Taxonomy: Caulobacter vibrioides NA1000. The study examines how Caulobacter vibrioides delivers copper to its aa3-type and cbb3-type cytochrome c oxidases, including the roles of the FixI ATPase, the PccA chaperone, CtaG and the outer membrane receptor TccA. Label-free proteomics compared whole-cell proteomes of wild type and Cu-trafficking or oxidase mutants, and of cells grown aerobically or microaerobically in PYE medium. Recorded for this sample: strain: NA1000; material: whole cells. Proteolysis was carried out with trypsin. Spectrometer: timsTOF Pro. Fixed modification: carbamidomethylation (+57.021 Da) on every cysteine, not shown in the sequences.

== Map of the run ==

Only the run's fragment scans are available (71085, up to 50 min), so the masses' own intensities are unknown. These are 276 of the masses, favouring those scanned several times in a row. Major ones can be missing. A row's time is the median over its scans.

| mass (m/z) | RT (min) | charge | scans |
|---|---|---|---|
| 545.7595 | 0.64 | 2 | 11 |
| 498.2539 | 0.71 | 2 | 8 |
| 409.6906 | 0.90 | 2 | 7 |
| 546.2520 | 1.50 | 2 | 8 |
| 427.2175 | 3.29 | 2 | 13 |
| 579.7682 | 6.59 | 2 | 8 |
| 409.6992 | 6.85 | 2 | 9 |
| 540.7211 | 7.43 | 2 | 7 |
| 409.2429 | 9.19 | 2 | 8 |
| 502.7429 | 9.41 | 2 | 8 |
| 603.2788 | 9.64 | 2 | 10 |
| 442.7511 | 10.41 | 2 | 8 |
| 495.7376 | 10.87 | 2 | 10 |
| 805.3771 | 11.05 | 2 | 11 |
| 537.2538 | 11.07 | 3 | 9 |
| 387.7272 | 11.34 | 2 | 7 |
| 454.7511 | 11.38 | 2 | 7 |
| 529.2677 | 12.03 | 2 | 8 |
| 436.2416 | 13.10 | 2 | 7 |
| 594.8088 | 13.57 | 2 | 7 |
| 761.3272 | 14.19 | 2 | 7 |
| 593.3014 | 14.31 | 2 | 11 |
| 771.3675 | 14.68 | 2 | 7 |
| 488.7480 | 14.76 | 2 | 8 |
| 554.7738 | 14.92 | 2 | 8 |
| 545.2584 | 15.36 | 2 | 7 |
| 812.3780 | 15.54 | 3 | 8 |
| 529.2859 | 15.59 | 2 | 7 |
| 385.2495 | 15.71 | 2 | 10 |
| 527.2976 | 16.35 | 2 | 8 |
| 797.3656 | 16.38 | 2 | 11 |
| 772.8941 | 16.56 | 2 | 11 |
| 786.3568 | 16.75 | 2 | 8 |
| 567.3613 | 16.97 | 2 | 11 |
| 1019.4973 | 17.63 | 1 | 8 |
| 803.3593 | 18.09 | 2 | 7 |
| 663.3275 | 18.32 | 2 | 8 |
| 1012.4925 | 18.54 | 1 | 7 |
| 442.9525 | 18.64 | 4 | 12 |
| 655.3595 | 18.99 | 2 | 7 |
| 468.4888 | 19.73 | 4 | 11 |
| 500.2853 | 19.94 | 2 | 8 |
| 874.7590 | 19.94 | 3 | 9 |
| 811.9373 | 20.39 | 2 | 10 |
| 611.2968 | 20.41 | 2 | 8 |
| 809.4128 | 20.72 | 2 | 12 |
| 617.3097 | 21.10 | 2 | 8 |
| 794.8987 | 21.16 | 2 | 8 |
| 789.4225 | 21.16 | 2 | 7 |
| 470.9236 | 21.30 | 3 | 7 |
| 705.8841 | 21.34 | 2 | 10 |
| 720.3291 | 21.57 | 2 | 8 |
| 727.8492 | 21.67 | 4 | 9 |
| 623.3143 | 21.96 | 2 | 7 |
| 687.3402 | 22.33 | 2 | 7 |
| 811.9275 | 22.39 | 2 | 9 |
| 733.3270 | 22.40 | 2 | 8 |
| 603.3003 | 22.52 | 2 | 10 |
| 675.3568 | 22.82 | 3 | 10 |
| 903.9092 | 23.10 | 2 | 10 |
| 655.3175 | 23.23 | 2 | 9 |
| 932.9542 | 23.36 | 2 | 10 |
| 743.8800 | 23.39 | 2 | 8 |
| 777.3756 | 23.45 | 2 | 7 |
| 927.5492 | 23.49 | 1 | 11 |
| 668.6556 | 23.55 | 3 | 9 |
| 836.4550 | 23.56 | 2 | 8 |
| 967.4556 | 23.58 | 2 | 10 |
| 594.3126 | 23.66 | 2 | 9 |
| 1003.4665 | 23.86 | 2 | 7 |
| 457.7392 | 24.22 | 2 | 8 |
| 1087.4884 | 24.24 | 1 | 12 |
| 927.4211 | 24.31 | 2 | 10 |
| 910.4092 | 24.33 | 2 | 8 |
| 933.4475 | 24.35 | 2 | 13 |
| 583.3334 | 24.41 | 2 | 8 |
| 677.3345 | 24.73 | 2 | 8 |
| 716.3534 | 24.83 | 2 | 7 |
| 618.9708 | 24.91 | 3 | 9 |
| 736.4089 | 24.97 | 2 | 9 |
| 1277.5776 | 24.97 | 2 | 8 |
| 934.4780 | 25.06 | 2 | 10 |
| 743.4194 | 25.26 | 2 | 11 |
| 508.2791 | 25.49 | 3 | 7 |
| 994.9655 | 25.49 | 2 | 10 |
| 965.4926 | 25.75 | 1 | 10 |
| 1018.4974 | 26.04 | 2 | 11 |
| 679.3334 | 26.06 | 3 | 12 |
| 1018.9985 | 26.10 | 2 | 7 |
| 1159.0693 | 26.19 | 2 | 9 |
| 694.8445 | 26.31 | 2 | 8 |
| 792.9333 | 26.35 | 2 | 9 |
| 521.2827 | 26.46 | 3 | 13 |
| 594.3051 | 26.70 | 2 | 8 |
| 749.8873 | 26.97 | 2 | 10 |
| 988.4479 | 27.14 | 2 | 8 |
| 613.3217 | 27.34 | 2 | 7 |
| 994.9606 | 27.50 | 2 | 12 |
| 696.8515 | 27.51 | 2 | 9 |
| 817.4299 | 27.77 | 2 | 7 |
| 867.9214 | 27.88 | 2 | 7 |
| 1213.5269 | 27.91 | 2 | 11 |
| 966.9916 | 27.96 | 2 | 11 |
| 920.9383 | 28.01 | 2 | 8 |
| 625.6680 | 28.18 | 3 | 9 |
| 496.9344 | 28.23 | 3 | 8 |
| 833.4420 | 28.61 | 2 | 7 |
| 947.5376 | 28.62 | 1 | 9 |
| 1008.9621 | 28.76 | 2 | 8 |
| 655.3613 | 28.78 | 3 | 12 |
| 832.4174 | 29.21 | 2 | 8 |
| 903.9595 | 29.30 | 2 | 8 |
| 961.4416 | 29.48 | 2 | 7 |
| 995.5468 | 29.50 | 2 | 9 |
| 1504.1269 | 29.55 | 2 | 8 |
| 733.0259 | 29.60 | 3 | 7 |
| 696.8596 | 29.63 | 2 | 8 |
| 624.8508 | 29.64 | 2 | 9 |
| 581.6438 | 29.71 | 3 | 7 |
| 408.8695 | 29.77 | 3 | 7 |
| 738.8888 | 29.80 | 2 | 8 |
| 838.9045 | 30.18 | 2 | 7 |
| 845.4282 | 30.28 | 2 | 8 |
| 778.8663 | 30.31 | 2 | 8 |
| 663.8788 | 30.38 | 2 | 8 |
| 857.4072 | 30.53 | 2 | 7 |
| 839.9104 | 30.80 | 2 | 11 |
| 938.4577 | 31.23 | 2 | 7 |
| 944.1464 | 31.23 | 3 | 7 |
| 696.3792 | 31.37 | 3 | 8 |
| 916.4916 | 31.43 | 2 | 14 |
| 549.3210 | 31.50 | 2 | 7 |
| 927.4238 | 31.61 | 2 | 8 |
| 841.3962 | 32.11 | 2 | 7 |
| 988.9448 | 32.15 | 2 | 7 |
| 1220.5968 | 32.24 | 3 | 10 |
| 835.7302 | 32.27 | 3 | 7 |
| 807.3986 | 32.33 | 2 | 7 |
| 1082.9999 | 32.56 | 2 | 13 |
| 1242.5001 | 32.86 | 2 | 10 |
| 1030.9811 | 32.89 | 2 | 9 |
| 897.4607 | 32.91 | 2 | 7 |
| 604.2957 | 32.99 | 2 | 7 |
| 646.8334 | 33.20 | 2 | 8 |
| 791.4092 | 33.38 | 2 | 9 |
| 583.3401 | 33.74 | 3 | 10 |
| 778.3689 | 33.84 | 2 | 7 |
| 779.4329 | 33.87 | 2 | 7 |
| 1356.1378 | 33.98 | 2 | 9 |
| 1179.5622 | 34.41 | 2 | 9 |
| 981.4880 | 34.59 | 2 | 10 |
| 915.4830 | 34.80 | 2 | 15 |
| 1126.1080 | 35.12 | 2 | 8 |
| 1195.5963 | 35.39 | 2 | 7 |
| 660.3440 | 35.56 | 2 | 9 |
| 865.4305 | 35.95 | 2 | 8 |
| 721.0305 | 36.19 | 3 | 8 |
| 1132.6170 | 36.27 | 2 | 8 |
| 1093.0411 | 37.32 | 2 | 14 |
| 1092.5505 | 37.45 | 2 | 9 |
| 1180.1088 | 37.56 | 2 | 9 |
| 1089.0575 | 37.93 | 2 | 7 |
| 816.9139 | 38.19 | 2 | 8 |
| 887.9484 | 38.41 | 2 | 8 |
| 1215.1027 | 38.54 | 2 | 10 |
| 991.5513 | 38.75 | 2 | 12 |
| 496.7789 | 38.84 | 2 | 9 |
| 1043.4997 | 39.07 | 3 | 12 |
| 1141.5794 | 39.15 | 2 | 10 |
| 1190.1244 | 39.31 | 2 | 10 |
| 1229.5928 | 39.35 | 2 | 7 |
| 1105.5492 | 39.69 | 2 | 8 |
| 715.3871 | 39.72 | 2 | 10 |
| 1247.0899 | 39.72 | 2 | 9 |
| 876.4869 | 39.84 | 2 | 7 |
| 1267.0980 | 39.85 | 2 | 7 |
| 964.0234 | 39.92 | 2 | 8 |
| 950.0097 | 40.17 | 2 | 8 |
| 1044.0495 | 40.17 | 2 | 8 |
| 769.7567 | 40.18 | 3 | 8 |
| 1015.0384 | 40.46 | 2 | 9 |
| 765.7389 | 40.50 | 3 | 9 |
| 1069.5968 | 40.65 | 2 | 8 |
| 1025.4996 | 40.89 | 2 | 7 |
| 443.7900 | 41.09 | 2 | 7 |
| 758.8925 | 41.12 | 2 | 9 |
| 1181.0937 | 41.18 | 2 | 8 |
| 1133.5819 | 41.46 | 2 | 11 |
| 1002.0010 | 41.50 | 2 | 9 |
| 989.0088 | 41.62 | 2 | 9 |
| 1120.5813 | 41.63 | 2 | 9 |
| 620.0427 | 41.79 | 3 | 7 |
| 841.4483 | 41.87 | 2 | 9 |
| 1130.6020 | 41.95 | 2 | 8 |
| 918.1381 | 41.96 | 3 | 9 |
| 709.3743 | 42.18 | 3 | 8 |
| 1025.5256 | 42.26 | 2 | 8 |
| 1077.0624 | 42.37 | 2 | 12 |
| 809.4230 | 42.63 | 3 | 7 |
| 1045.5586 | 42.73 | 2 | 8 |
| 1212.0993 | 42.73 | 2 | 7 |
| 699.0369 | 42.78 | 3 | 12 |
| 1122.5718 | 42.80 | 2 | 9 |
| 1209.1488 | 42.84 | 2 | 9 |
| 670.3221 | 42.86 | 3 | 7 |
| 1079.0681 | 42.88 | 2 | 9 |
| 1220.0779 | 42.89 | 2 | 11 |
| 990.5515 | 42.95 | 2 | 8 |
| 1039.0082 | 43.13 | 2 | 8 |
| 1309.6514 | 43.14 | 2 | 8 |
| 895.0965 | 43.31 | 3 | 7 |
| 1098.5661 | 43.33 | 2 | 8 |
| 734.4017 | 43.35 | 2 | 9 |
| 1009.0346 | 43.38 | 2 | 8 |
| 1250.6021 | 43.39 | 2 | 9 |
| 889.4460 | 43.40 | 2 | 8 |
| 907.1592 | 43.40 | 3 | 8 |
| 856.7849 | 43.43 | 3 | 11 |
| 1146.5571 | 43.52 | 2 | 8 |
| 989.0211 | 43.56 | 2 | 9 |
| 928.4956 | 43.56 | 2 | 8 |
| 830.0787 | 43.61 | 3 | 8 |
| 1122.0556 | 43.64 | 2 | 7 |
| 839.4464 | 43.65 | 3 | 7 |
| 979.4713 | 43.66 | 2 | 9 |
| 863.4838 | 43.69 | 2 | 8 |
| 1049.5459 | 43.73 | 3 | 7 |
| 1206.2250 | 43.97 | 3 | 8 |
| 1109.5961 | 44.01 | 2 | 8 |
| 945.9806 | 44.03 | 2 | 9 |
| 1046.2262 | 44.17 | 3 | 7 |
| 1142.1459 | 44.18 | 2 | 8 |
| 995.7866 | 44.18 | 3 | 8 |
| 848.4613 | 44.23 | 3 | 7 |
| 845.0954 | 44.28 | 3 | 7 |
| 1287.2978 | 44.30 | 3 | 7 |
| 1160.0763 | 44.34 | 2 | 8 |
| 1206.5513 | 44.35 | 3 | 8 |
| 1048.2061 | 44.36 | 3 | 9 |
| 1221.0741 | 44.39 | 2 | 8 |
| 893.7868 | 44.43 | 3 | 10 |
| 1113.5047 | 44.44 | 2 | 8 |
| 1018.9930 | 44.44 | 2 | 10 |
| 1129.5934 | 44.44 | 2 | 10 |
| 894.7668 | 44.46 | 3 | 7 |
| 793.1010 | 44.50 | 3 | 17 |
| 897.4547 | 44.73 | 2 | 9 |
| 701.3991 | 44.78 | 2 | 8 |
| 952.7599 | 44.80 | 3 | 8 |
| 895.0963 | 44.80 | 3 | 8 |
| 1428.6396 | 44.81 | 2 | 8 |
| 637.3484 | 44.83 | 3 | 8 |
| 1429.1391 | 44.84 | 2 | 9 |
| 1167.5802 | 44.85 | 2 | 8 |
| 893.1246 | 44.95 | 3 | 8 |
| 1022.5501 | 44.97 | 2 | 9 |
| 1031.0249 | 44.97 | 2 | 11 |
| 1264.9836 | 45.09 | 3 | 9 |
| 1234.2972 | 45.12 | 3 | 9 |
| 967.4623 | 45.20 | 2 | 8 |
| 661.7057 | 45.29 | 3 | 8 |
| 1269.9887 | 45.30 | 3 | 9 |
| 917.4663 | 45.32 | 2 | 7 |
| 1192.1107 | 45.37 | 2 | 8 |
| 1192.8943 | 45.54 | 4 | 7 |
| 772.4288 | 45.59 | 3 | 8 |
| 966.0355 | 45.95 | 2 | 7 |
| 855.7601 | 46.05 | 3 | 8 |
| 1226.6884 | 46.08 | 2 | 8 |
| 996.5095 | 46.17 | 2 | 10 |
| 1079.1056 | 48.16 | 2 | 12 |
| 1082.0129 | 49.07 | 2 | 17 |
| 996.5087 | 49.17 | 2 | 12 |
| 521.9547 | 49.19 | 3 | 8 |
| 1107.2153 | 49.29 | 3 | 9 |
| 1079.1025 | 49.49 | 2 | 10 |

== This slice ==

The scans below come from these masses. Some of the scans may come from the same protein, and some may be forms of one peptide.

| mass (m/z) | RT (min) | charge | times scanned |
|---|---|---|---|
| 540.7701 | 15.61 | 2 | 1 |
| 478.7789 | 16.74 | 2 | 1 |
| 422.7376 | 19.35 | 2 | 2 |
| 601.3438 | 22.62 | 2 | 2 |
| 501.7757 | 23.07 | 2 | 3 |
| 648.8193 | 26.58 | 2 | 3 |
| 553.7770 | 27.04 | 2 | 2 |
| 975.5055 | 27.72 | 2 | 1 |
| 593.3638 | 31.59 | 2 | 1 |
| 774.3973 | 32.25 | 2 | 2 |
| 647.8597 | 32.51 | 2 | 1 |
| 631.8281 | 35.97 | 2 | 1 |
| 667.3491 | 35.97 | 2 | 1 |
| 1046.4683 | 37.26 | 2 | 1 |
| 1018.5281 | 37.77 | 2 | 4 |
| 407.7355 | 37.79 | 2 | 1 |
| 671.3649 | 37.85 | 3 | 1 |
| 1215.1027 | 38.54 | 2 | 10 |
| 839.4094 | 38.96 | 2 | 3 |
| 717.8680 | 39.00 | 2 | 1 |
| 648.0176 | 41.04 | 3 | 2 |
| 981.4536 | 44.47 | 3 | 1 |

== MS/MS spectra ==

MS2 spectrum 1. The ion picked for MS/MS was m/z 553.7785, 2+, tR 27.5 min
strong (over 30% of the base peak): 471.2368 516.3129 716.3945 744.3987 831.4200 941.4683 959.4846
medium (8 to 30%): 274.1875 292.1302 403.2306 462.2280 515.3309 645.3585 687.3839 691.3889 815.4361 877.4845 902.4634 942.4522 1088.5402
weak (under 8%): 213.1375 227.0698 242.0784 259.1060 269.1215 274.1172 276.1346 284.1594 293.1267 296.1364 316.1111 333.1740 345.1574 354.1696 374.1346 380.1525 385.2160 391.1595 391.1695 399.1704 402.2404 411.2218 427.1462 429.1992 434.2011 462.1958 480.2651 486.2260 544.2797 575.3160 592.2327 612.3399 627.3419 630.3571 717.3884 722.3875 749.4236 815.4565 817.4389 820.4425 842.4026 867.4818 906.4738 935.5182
Peptide: FQDAEIEVR
How sure: very strong
Next best: none
Assigned peaks: {"b2-NH3": 259.1060, "y2": 274.1875, "b2": 276.1346, "b3-NH3": 374.1346, "y3-H2O": 385.2160, "b3": 391.1595, "y3": 403.2306, "internal DAEI": 429.1992, "a4": 434.2011, "b4": 462.1958, "y8-H2O 2+": 471.2368, "y4": 516.3129, "y5-H2O": 627.3419, "y5": 645.3585, "y6": 716.3945, "y7": 831.4200, "y8-H2O": 941.4683, "y8-NH3": 942.4522, "y8": 959.4846}

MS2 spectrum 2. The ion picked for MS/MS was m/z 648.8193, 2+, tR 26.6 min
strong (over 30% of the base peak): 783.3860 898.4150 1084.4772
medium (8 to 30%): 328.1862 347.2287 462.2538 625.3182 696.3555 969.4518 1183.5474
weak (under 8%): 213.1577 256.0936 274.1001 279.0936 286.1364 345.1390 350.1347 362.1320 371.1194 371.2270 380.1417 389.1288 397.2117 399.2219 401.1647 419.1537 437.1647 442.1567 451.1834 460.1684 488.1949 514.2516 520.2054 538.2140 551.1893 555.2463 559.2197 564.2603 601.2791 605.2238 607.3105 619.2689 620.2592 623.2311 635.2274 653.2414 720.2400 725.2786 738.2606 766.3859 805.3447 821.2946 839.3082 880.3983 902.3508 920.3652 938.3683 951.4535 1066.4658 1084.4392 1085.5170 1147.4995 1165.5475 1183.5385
Peptide: LVDADSAYDTVK
How sure: very strong
Next best: none
Assigned peaks: {"b2": 213.1577, "b3": 328.1862, "internal ADSA": 345.1390, "y3": 347.2287, "internal AYD": 350.1347, "internal YDT-H2O": 362.1320, "a4": 371.2270, "internal YDT": 380.1417, "internal DADS": 389.1288, "b4": 399.2219, "internal VDAD": 401.1647, "internal DSAY": 437.1647, "internal AYDT": 451.1834, "y4": 462.2538, "b5": 514.2516, "b6": 601.2791, "y5-H2O": 607.3105, "y5": 625.3182, "y6": 696.3555, "y7": 783.3860, "y8-H2O": 880.3983, "y8": 898.4150, "y9": 969.4518, "y10-H2O": 1066.4658, "y10": 1084.4772, "y11": 1183.5474}

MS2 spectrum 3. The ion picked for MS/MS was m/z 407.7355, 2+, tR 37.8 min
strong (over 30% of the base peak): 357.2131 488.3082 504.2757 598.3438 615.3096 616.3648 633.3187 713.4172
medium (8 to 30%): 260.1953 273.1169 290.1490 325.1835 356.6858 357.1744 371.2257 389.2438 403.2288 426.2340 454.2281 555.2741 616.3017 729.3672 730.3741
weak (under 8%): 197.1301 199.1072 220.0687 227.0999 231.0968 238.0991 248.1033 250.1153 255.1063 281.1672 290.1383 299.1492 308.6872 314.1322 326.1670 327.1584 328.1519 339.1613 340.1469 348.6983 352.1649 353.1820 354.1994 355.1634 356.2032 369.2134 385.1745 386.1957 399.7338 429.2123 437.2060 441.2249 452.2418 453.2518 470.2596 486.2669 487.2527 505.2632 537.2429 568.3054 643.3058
Peptide: TPQVELK
How sure: very strong
Next best: none
Assigned peaks: {"b2": 199.1072, "y2": 260.1953, "y5 2+": 308.6872, "internal PQV": 325.1835, "y6-NH3 2+": 348.6983, "internal QVE": 357.1744, "y6 2+": 357.2131, "y3-H2O": 371.2257, "y3": 389.2438, "b4": 426.2340, "internal PQVE": 454.2281, "internal QVEL": 470.2596, "y4": 488.3082, "b5": 555.2741, "y5": 616.3648, "y6": 713.4172}

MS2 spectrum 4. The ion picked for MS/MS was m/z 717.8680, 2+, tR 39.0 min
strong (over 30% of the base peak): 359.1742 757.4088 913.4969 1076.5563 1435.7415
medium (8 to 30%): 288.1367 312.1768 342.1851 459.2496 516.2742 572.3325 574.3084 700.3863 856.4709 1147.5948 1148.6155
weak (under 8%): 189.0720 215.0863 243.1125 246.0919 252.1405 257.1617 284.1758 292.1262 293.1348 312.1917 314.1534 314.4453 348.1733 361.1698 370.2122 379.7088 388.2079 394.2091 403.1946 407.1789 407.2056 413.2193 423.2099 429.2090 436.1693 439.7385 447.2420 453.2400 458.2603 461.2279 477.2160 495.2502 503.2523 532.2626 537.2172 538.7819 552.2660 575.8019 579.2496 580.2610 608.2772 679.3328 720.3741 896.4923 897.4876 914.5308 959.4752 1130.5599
Peptide: GMVAYGVGGALFHR
How sure: very strong
Next best: none
Assigned peaks: {"b2": 189.0720, "b3": 288.1367, "internal AYG": 292.1262, "y2": 312.1768, "b4": 359.1742, "y3": 459.2496, "y10 2+": 538.7819, "y4": 572.3325, "y11 2+": 574.3084, "b6": 579.2496, "y6": 700.3863, "y7": 757.4088, "y8": 856.4709, "y9": 913.4969, "y10": 1076.5563, "y11-NH3": 1130.5599, "y11": 1147.5948}

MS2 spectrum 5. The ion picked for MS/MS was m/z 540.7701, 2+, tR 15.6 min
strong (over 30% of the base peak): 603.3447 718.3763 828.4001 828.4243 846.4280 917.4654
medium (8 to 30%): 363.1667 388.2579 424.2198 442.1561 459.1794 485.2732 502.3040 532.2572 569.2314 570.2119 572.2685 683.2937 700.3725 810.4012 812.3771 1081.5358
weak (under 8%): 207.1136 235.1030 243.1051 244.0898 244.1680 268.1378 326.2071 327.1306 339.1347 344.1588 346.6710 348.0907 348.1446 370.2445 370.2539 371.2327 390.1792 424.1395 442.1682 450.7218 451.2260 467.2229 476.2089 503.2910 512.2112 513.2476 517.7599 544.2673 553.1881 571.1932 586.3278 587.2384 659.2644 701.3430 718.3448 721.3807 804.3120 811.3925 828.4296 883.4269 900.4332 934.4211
Peptide: YAQDTNQLK
How sure: very strong
Next best: none
Assigned peaks: {"a2": 207.1136, "internal TNQ": 344.1588, "b3": 363.1667, "y3-H2O": 370.2445, "y3-NH3": 371.2327, "y3": 388.2579, "y8-NH3 2+": 450.7218, "internal QDTN": 459.1794, "y4-NH3": 485.2732, "y4": 502.3040, "precursor-NH3 2+": 532.2572, "y5-NH3": 586.3278, "y5": 603.3447, "y6-H2O": 700.3725, "y6-NH3": 701.3430, "y6": 718.3763, "b7-NH3": 804.3120, "y7-H2O": 828.4243, "y7": 846.4280, "y8-NH3": 900.4332, "y8": 917.4654, "b8": 934.4211}

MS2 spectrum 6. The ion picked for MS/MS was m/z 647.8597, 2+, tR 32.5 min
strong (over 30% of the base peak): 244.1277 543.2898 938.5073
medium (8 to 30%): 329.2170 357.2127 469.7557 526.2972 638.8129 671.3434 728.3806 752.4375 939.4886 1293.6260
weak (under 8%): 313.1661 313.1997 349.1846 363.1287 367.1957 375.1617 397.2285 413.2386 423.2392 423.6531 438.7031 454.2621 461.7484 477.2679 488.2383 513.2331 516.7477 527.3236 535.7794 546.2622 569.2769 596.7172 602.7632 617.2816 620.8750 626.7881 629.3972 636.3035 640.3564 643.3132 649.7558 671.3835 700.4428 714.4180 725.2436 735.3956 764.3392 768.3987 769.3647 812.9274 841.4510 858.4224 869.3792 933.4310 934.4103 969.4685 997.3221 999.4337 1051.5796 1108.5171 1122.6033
Peptide: TAALPLGQPGRVD
How sure: very strong
Next best: none
Assigned peaks: {"b3": 244.1277, "internal GRV": 313.1997, "a4": 329.2170, "b4": 357.2127, "b5": 454.2621, "y9 2+": 469.7557, "y10 2+": 526.2972, "y5": 543.2898, "y6": 671.3434, "y7": 728.3806, "b8-NH3": 735.3956, "b8": 752.4375, "y8": 841.4510, "y9": 938.5073, "y10": 1051.5796}

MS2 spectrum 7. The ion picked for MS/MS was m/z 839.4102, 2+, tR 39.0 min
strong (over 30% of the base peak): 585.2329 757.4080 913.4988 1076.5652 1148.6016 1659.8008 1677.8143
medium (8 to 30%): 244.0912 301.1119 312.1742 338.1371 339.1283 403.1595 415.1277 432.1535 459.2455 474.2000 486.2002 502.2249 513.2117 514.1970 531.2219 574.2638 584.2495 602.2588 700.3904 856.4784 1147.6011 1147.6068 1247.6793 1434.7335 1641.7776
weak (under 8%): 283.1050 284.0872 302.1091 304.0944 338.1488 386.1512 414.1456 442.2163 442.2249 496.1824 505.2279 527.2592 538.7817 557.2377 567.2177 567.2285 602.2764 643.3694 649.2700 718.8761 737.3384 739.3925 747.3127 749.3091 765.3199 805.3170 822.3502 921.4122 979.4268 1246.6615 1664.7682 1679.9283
Relative to scan 4, the neutral mass is about 243.08 Da heavier. The peaks in common include that scan's y3, y6, y7, y8, y9, y10, y10 2+ and y11. Shifted by that mass: that scan's b2 to 432.1535 (b4 here), b3 to 531.2219 (b5 here), b4 to 602.2588 (b6 here), b6 to 822.3502 (b8 here).
Peptide: QDGMVAYGVGGALFHR
How sure: very strong
Next best: none
Assigned peaks: {"b2": 244.0912, "b3-H2O": 283.1050, "b3-NH3": 284.0872, "b3": 301.1119, "internal DGM": 304.0944, "y2": 312.1742, "b4-H2O": 414.1456, "b4-NH3": 415.1277, "b4": 432.1535, "y3-NH3": 442.2163, "y3": 459.2455, "b5-H2O": 513.2117, "b5-NH3": 514.1970, "b5": 531.2219, "y10 2+": 538.7817, "a6": 574.2638, "b6-H2O": 584.2495, "b6-NH3": 585.2329, "b6": 602.2588, "y5": 643.3694, "y6": 700.3904, "b7-H2O": 747.3127, "y7": 757.4080, "b7": 765.3199, "b8-NH3": 805.3170, "b8": 822.3502, "y8": 856.4784, "y9": 913.4988, "b9": 921.4122, "y10": 1076.5652, "y11": 1147.6011, "y12": 1246.6615, "y14": 1434.7335, "precursor": 1677.8143}

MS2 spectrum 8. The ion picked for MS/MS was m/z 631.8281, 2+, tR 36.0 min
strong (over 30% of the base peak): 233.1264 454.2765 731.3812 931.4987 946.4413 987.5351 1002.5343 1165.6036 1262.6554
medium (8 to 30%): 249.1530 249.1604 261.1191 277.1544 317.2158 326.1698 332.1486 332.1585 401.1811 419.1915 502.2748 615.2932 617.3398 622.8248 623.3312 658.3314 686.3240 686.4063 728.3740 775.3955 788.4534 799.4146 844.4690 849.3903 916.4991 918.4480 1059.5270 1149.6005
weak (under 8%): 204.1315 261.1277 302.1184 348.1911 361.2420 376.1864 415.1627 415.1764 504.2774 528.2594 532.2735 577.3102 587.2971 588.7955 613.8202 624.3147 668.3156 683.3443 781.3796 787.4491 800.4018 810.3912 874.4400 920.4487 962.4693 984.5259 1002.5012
Peptide: PYASINYHIGK
How sure: weak
Next best: PYASLNYHIGK [weak]
Leucine and isoleucine cannot be told apart here.
Assigned peaks, assuming the first: {"y2": 204.1315, "a2": 233.1264, "b2": 261.1277, "y3": 317.2158, "b3": 332.1585, "b4-H2O": 401.1811, "b4": 419.1915, "y4": 454.2765, "a5": 504.2774, "internal INYH": 528.2594, "b5": 532.2735, "y5": 617.3398, "precursor-H2O 2+": 622.8248, "precursor-H2O 2+ M+1": 623.3312, "y6": 731.3812, "y7": 844.4690, "a8": 918.4480, "y8": 931.4987, "b8": 946.4413, "y9-H2O": 984.5259, "y9": 1002.5343, "b9": 1059.5270, "y10": 1165.6036, "precursor": 1262.6554}

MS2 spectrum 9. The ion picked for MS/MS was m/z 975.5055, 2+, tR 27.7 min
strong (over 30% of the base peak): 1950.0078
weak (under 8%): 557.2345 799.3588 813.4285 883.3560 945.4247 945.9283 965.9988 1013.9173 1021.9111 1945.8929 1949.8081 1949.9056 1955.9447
Peptide: DAAGNQLEPLKPAAEQAAR
How sure: weak
Next best: none
Assigned peaks: {"b6": 557.2345, "b8": 799.3588, "y8": 813.4285, "precursor": 1950.0078}

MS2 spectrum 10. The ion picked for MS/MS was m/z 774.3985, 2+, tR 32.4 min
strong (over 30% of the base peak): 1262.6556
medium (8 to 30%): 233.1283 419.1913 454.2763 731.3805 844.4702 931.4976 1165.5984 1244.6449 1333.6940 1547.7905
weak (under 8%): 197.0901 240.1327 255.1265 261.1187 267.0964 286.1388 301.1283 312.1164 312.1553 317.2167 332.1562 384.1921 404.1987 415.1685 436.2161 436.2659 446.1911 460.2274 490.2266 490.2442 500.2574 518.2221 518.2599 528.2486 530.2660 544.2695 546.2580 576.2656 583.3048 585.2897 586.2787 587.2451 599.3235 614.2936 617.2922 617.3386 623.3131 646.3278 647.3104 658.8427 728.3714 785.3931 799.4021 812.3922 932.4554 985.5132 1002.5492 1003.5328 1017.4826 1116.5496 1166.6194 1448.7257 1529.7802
Peptide: VDAPYASINYHIGK
How sure: weak
Next best: VDAPYASLNYHIGK [weak]
Leucine and isoleucine cannot be told apart here.
Assigned peaks, assuming the first: {"b2-H2O": 197.0901, "b3": 286.1388, "internal YH": 301.1283, "y3": 317.2167, "internal NYH": 415.1685, "internal PYAS": 419.1913, "y4-H2O": 436.2659, "y4": 454.2763, "a5": 518.2599, "b5-H2O": 528.2486, "b5": 546.2580, "y10 2+": 583.3048, "b6": 617.2922, "y5": 617.3386, "y11-NH3 2+": 623.3131, "y12-NH3 2+": 658.8427, "y6": 731.3805, "b8-H2O": 799.4021, "y7": 844.4702, "y8": 931.4976, "y9-NH3": 985.5132, "y9": 1002.5492, "y10": 1165.5984, "y11-H2O": 1244.6449, "y11": 1262.6556, "y12": 1333.6940, "y13": 1448.7257, "precursor": 1547.7905}

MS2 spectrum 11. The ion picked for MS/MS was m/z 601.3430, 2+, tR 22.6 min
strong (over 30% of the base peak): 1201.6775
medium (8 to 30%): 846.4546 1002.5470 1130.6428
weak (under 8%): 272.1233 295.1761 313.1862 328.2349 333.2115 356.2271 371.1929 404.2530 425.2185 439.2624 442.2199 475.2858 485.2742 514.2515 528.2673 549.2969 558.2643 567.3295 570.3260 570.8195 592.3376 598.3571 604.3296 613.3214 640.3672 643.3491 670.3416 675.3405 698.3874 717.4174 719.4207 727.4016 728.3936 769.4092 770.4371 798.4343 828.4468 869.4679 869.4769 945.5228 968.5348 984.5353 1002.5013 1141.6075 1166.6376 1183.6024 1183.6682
Peptide: AKGVELEAAVSK
How sure: very strong
Next best: none
Assigned peaks: {"internal EAA": 272.1233, "a4": 328.2349, "y3": 333.2115, "b4": 356.2271, "internal EAAV": 371.1929, "y4": 404.2530, "y5": 475.2858, "b5": 485.2742, "precursor-H2O 2+": 592.3376, "b6": 598.3571, "y6": 604.3296, "y7": 717.4174, "b7": 727.4016, "a8": 770.4371, "b8": 798.4343, "y8-H2O": 828.4468, "y8": 846.4546, "b9": 869.4769, "y9": 945.5228, "b10": 968.5348, "y10-H2O": 984.5353, "y10": 1002.5470, "y11": 1130.6428, "precursor": 1201.6775}

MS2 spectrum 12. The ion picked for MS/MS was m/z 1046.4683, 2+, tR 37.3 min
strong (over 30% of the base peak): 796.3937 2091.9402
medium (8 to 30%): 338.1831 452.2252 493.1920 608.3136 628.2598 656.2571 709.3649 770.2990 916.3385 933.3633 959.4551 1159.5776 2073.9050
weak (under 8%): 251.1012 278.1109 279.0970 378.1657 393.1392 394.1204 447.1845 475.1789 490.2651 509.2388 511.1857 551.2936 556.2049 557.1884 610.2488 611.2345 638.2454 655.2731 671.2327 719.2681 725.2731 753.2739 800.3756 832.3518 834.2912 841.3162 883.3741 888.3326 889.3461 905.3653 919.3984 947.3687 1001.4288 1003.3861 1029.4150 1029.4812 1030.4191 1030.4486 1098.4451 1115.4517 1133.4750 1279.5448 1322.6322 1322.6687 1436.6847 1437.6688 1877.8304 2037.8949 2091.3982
Peptide: VDYDYNYLSYSTGVNYR
How sure: very strong
Next best: none
Assigned peaks: {"internal SY": 251.1012, "internal YN": 278.1109, "internal DY": 279.0970, "y2": 338.1831, "b3": 378.1657, "internal DYN": 393.1392, "y3": 452.2252, "b4-H2O": 475.1789, "b4": 493.1920, "y4": 551.2936, "internal YDYN": 556.2049, "internal DYDY": 557.1884, "y5": 608.3136, "a5": 628.2598, "b5-H2O": 638.2454, "b5": 656.2571, "y6": 709.3649, "b6-NH3": 753.2739, "b6": 770.2990, "y7": 796.3937, "y13 2+": 800.3756, "a7": 905.3653, "b7-NH3": 916.3385, "b7": 933.3633, "y8": 959.4551, "b8-NH3": 1029.4150, "b8-NH3 M+1": 1030.4191, "b9": 1133.4750, "y10": 1159.5776, "y11": 1322.6322, "y12": 1436.6847, "y15": 1877.8304, "precursor": 2091.9402}

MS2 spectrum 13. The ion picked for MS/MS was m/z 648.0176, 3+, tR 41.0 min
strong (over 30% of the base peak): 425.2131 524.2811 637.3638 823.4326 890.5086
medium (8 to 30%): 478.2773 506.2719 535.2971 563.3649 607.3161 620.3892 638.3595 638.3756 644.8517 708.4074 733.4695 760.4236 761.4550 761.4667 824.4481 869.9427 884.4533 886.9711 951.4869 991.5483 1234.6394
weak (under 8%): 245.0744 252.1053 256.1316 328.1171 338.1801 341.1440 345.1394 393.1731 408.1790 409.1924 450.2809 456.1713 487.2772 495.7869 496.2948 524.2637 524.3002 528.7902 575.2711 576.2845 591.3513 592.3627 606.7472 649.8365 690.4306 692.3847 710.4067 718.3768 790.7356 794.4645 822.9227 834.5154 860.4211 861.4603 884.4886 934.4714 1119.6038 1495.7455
Peptide: GILNHLIETQDALVSYR
How sure: very strong
Next best: none
Assigned peaks: {"y2": 338.1801, "internal TQD": 345.1394, "y3": 425.2131, "internal ILNH": 478.2773, "b9-H2O 2+": 487.2772, "y4-H2O": 506.2719, "y4": 524.2811, "b5": 535.2971, "y5": 637.3638, "y6": 708.4074, "a7": 733.4695, "b7": 761.4667, "y7": 823.4326, "b16 2+": 884.4533, "b8": 890.5086, "y8-NH3": 934.4714, "y8": 951.4869, "b9": 991.5483, "b10": 1119.6038, "b11": 1234.6394}

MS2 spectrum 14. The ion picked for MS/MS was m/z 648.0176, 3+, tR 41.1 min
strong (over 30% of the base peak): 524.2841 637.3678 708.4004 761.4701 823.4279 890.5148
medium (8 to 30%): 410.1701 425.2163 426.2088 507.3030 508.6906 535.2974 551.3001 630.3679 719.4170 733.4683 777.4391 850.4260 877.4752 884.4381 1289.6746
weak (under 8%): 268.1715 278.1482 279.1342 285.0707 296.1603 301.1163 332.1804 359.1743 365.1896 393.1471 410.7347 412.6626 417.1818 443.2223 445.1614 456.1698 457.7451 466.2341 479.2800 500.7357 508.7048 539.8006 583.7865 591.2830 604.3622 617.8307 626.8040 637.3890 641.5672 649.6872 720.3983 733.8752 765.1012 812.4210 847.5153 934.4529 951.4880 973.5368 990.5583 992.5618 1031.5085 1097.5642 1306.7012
Same precursor as scan 13 and at about the same time. Recurring here: that scan's b7, b8, y3, y4, y5, y6, y7 and y8.
Peptide: GILNHLIETQDALVSYR
How sure: very strong
Next best: none
Assigned peaks: {"y3": 425.2163, "a5": 507.3030, "y4": 524.2841, "b5": 535.2974, "b10-H2O 2+": 551.3001, "y10 2+": 591.2830, "b11 2+": 617.8307, "b6-H2O": 630.3679, "y5": 637.3678, "y6": 708.4004, "a7": 733.4683, "b7": 761.4701, "y7": 823.4279, "y15-H2O 2+": 877.4752, "b8": 890.5148, "y8-NH3": 934.4529, "y8": 951.4880, "b9-H2O": 973.5368}

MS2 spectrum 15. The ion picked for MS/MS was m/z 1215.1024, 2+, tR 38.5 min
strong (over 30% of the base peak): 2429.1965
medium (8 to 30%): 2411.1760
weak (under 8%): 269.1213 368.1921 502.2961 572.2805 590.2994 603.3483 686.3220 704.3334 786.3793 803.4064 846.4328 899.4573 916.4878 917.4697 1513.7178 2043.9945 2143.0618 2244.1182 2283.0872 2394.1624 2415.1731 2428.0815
Against scan 5, the neutral mass is about 1348.66 Da heavier. The peaks in common include scan 5's y4, y5, y7 and y8. Shifted by that mass: that scan's b8 to 2283.0872 (b22 here).
Peptide: NATVGFNVIGTTSSYAQDTNQLK
How sure: very strong
Next best: none
Assigned peaks: {"b3-H2O": 269.1213, "b4-H2O": 368.1921, "y4": 502.2961, "b6-H2O": 572.2805, "b6": 590.2994, "y5": 603.3483, "b7-H2O": 686.3220, "b7": 704.3334, "b8-NH3": 786.3793, "b8": 803.4064, "y7": 846.4328, "b9-NH3": 899.4573, "b9": 916.4878, "y8": 917.4697, "y14": 1513.7178, "y19": 2043.9945, "y20": 2143.0618, "y21": 2244.1182, "b22": 2283.0872, "precursor": 2429.1965}

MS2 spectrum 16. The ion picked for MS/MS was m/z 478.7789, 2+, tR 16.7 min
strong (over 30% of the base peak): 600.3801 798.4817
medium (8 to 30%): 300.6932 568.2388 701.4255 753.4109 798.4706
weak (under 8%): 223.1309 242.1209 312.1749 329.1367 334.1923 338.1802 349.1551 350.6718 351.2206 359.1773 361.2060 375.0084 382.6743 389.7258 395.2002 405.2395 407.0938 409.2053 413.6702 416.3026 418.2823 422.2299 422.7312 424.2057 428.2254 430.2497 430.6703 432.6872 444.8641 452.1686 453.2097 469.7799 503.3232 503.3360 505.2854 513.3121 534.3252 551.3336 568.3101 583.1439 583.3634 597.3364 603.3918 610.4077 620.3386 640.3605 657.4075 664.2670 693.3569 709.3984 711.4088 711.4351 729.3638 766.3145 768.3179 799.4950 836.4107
Peptide: GTPTPSLKR
How sure: very strong
Next best: none
Assigned peaks: {"y5 2+": 300.6932, "y6 2+": 351.2206, "y3": 416.3026, "precursor-H2O 2+": 469.7799, "y4": 503.3360, "y5-NH3": 583.3634, "y5": 600.3801, "y6": 701.4255, "y7": 798.4817}

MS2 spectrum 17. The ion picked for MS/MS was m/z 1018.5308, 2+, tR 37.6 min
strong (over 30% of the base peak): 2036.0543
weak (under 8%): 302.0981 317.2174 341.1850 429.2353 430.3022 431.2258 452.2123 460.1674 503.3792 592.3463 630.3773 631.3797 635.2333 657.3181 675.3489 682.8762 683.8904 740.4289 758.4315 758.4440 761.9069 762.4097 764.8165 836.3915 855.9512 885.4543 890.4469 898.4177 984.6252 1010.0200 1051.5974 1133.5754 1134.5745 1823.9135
Peptide: LVDADSAYDTVKQAELGLK
How sure: strong
Next best: none
Assigned peaks: {"y3": 317.2174, "y4": 430.3022, "y11-H2O 2+": 592.3463, "y6": 630.3773, "y12 2+": 682.8762, "y7-H2O": 740.4289, "y7": 758.4440, "y14 2+": 761.9069, "precursor-NH3 2+": 1010.0200, "y17": 1823.9135, "precursor": 2036.0543}

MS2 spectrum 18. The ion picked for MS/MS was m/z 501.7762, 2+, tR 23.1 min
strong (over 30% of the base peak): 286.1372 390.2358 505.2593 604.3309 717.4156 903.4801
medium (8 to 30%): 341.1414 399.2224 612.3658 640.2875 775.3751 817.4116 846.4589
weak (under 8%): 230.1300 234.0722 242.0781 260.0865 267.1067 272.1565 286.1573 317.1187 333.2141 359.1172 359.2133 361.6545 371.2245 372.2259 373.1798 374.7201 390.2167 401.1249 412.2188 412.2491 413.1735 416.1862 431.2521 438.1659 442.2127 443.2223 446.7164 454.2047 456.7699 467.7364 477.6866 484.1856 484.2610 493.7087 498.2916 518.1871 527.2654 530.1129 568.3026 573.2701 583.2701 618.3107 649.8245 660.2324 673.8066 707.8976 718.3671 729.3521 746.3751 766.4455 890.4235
Against scan 11, the neutral mass is about 199.13 Da lighter. The peaks in common include that scan's y3, y6, y7 and y8. Moved by the same mass: scan 11's b5 to 286.1372 (b3 here), b6 to 399.2224 (b4 here).
Peptide: GVELEAAVSK
How sure: moderate
Next best: VGELEAAVSK [very weak]
The peaks leave doubt about the order of one residue pair.
Assigned peaks, assuming the first: {"b3": 286.1372, "y3": 333.2141, "y7 2+": 359.2133, "b4": 399.2224, "y6": 604.3309, "y7": 717.4156, "y8": 846.4589}

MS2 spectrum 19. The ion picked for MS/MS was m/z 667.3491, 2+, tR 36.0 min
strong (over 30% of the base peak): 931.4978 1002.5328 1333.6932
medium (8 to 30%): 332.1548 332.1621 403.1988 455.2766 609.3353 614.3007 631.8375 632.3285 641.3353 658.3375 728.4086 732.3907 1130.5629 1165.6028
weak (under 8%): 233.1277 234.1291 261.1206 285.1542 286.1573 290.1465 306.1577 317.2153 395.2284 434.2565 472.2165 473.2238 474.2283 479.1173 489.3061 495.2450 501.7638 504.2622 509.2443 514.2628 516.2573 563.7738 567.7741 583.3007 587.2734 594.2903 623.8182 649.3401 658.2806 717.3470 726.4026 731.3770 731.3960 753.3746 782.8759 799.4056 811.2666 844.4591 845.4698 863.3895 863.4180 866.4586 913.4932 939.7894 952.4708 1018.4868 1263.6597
Peptide: APYASINYHIGK
How sure: weak
Next best: APYASLNYHIGK [weak]
Leucine and isoleucine cannot be told apart here.
Assigned peaks, assuming the first: {"y3": 317.2153, "b3": 332.1621, "b4": 403.1988, "b5-H2O": 472.2165, "y9 2+": 501.7638, "b9 2+": 509.2443, "y10 2+": 583.3007, "b11 2+": 594.2903, "y11 2+": 631.8375, "precursor-H2O 2+": 658.3375, "b7": 717.3470, "y6": 731.3770, "y7": 844.4591, "y7 M+1": 845.4698, "b8-NH3": 863.3895, "y8-H2O": 913.4932, "y8": 931.4978, "y9": 1002.5328, "b10": 1130.5629, "y10": 1165.6028, "precursor": 1333.6932}

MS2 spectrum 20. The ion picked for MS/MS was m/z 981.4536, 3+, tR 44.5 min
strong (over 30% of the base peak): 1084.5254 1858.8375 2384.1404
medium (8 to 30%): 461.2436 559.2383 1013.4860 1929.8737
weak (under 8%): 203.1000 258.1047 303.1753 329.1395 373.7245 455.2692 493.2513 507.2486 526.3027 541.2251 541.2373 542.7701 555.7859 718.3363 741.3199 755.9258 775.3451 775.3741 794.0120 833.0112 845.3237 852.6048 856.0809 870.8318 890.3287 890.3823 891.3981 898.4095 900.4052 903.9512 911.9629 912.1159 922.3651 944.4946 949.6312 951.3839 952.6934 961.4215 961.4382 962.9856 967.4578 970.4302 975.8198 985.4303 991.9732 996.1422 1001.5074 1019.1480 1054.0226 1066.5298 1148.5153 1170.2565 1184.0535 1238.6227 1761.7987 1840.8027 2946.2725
Peptide: TEAEGAPPFLAPPPASFDWADGGEASAQR
How sure: strong
Next best: none
Assigned peaks: {"a2": 203.1000, "y2": 303.1753, "y4": 461.2436, "internal PPFLA": 526.3027, "b6-H2O": 541.2251, "b6": 559.2383, "y7": 718.3363, "y15-H2O 2+": 775.3451, "y8": 775.3741, "y9": 890.3823, "b9": 900.4052, "y10": 961.4382, "b10": 1013.4860, "b11-H2O": 1066.5298, "b11": 1084.5254, "y23-NH3 2+": 1184.0535, "y17": 1761.7987, "y18-H2O": 1840.8027, "y18": 1858.8375, "y19": 1929.8737, "y23": 2384.1404}

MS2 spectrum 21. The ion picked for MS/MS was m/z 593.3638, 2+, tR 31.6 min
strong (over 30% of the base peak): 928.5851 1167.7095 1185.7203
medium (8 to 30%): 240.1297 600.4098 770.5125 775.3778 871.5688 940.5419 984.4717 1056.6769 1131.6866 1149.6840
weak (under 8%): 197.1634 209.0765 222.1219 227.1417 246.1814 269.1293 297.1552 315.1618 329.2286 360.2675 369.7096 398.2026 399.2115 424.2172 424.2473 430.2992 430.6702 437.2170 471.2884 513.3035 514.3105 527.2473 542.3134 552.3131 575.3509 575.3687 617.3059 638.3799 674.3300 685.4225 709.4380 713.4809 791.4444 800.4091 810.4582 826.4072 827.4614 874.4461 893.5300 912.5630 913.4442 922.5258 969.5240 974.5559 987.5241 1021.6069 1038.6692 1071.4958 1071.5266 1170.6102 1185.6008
Peptide: EKGTGLGLAIVK
How sure: very strong
Next best: none
Assigned peaks: {"b2-H2O": 240.1297, "y2": 246.1814, "b3-H2O": 297.1552, "b3": 315.1618, "b8-H2O 2+": 369.7096, "b4-H2O": 398.2026, "y4": 430.2992, "y6": 600.4098, "y7": 713.4809, "y8": 770.5125, "b9": 827.4614, "y9": 871.5688, "b10-H2O": 922.5258, "y10": 928.5851, "b10": 940.5419, "b11-H2O": 1021.6069, "y11-H2O": 1038.6692, "y11": 1056.6769, "precursor": 1185.7203}
Probable co-eluting peptide: LSIVTGPNMAGK, charge 2, m/z 594.33; its peaks: y6 617.3059, y7 674.3300, y8 775.3778, y9 874.4461, y10 987.5241

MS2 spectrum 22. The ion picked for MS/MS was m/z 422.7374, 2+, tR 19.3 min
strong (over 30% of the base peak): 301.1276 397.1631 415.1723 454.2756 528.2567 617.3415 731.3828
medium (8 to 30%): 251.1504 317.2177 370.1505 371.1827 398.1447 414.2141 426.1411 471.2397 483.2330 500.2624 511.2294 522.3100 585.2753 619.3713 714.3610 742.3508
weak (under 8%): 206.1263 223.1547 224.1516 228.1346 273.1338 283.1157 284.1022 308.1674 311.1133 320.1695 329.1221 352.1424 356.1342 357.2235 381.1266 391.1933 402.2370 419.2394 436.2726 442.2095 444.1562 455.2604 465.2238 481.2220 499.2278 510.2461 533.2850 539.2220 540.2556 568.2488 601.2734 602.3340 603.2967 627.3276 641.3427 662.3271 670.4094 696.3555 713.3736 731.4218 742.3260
Peptide: INYHIGK
How sure: weak
Next best: LNYHIGK [weak]
Leucine and isoleucine cannot be told apart here.
Assigned peaks, assuming the first: {"b2": 228.1346, "y3": 317.2177, "b3": 391.1933, "internal YHI": 414.2141, "internal NYH": 415.1723, "y4": 454.2756, "a4": 500.2624, "b4-H2O": 510.2461, "b4-NH3": 511.2294, "b4": 528.2567, "y5": 617.3415, "b5": 641.3427, "y6-NH3": 714.3610, "y6": 731.3828}

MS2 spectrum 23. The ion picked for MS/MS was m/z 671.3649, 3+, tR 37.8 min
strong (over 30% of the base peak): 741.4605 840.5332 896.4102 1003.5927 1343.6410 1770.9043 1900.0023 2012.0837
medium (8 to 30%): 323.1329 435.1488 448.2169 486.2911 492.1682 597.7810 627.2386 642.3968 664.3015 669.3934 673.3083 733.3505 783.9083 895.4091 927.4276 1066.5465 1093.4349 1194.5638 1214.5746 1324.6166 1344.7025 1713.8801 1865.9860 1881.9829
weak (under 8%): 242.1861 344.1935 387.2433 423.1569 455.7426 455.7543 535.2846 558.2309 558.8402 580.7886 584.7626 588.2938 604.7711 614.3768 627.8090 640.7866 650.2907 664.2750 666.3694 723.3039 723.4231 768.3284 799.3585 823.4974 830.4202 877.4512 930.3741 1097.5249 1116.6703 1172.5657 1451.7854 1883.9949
Peptide: LKGFDDGYLYVVRPIEK
How sure: very strong
Next best: none
Assigned peaks: {"b2": 242.1861, "internal GFDD": 435.1488, "internal KGFD": 448.2169, "y4": 486.2911, "y9 2+": 558.8402, "b11-NH3 2+": 627.8090, "y5": 642.3968, "b7": 733.3505, "y6": 741.4605, "y13 2+": 783.9083, "y7-NH3": 823.4974, "y7": 840.5332, "y15-NH3 2+": 877.4512, "b8": 896.4102, "y8": 1003.5927, "y9": 1116.6703, "b10": 1172.5657, "y12": 1451.7854, "y14": 1713.8801, "y15": 1770.9043, "b16": 1865.9860, "y16-NH3": 1881.9829, "precursor": 2012.0837}

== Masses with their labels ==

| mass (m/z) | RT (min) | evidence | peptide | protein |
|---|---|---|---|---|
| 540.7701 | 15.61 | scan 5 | YAQDTNQLK | TonB-dependent receptor (A0A0H3CB68) |
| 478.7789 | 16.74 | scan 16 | GTPTPSLKR | Uncharacterized protein (A0A0H3C5W3) |
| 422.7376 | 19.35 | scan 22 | INYHIGK (I or L uncertain) | TonB-dependent receptor (A0A0H3CB68) |
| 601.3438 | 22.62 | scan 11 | AKGVELEAAVSK | TonB-dependent receptor (A0A0H3CB68) |
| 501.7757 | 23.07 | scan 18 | GVELEAAVSK (uncertain) | TonB-dependent receptor (A0A0H3CB68), if the peptide is right |
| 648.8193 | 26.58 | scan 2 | LVDADSAYDTVK | TonB-dependent receptor (A0A0H3CB68) |
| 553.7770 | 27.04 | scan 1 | FQDAEIEVR | ntrY |
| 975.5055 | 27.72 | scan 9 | DAAGNQLEPLKPAAEQAAR (uncertain) | Uncharacterized protein (A0A0H3C5W3), if the peptide is right |
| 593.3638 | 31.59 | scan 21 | EKGTGLGLAIVK | ntrY |
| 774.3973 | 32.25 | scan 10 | VDAPYASINYHIGK (I or L uncertain) | TonB-dependent receptor (A0A0H3CB68) |
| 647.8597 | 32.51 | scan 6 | TAALPLGQPGRVD | TonB-dependent receptor (A0A0H3CB68) |
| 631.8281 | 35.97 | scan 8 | PYASINYHIGK (I or L uncertain) | TonB-dependent receptor (A0A0H3CB68) |
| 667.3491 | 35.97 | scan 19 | APYASINYHIGK (I or L uncertain) | TonB-dependent receptor (A0A0H3CB68) |
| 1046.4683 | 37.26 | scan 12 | VDYDYNYLSYSTGVNYR | TonB-dependent receptor (A0A0H3CB68) |
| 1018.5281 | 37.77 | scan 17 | LVDADSAYDTVKQAELGLK | TonB-dependent receptor (A0A0H3CB68) |
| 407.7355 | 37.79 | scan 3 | TPQVELK | TonB-dependent receptor (A0A0H3CB68) |
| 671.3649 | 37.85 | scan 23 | LKGFDDGYLYVVRPIEK | ntrY |
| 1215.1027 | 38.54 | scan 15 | NATVGFNVIGTTSSYAQDTNQLK | TonB-dependent receptor (A0A0H3CB68) |
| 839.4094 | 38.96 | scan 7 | QDGMVAYGVGGALFHR | TonB-dependent receptor (A0A0H3CB68) |
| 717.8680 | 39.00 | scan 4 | GMVAYGVGGALFHR | TonB-dependent receptor (A0A0H3CB68) |
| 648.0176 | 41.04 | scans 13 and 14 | GILNHLIETQDALVSYR | ntrY |
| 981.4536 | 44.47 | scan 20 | TEAEGAPPFLAPPPASFDWADGGEASAQR | ntrY |

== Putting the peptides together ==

- Scans 1, 13, 14, 20, 21 and 23: 5 peptides of histidine kinase (ntrY, A0A0H3C8W0). These scans cover residues 218-246, 259-292, 597-605 and 691-702 of its 747 residues.
- Scans 2, 3, 4, 5, 6, 7, 8, 10, 11, 12, 15, 17, 19 and 22: 14 peptides of TonB-dependent receptor (CCNA_03248, A0A0H3CB68). These scans cover residues 483-498, 506-519, 567-594, 629-647, 690-701 and 742-771 of its 837 residues. Scan 18 may belong here too.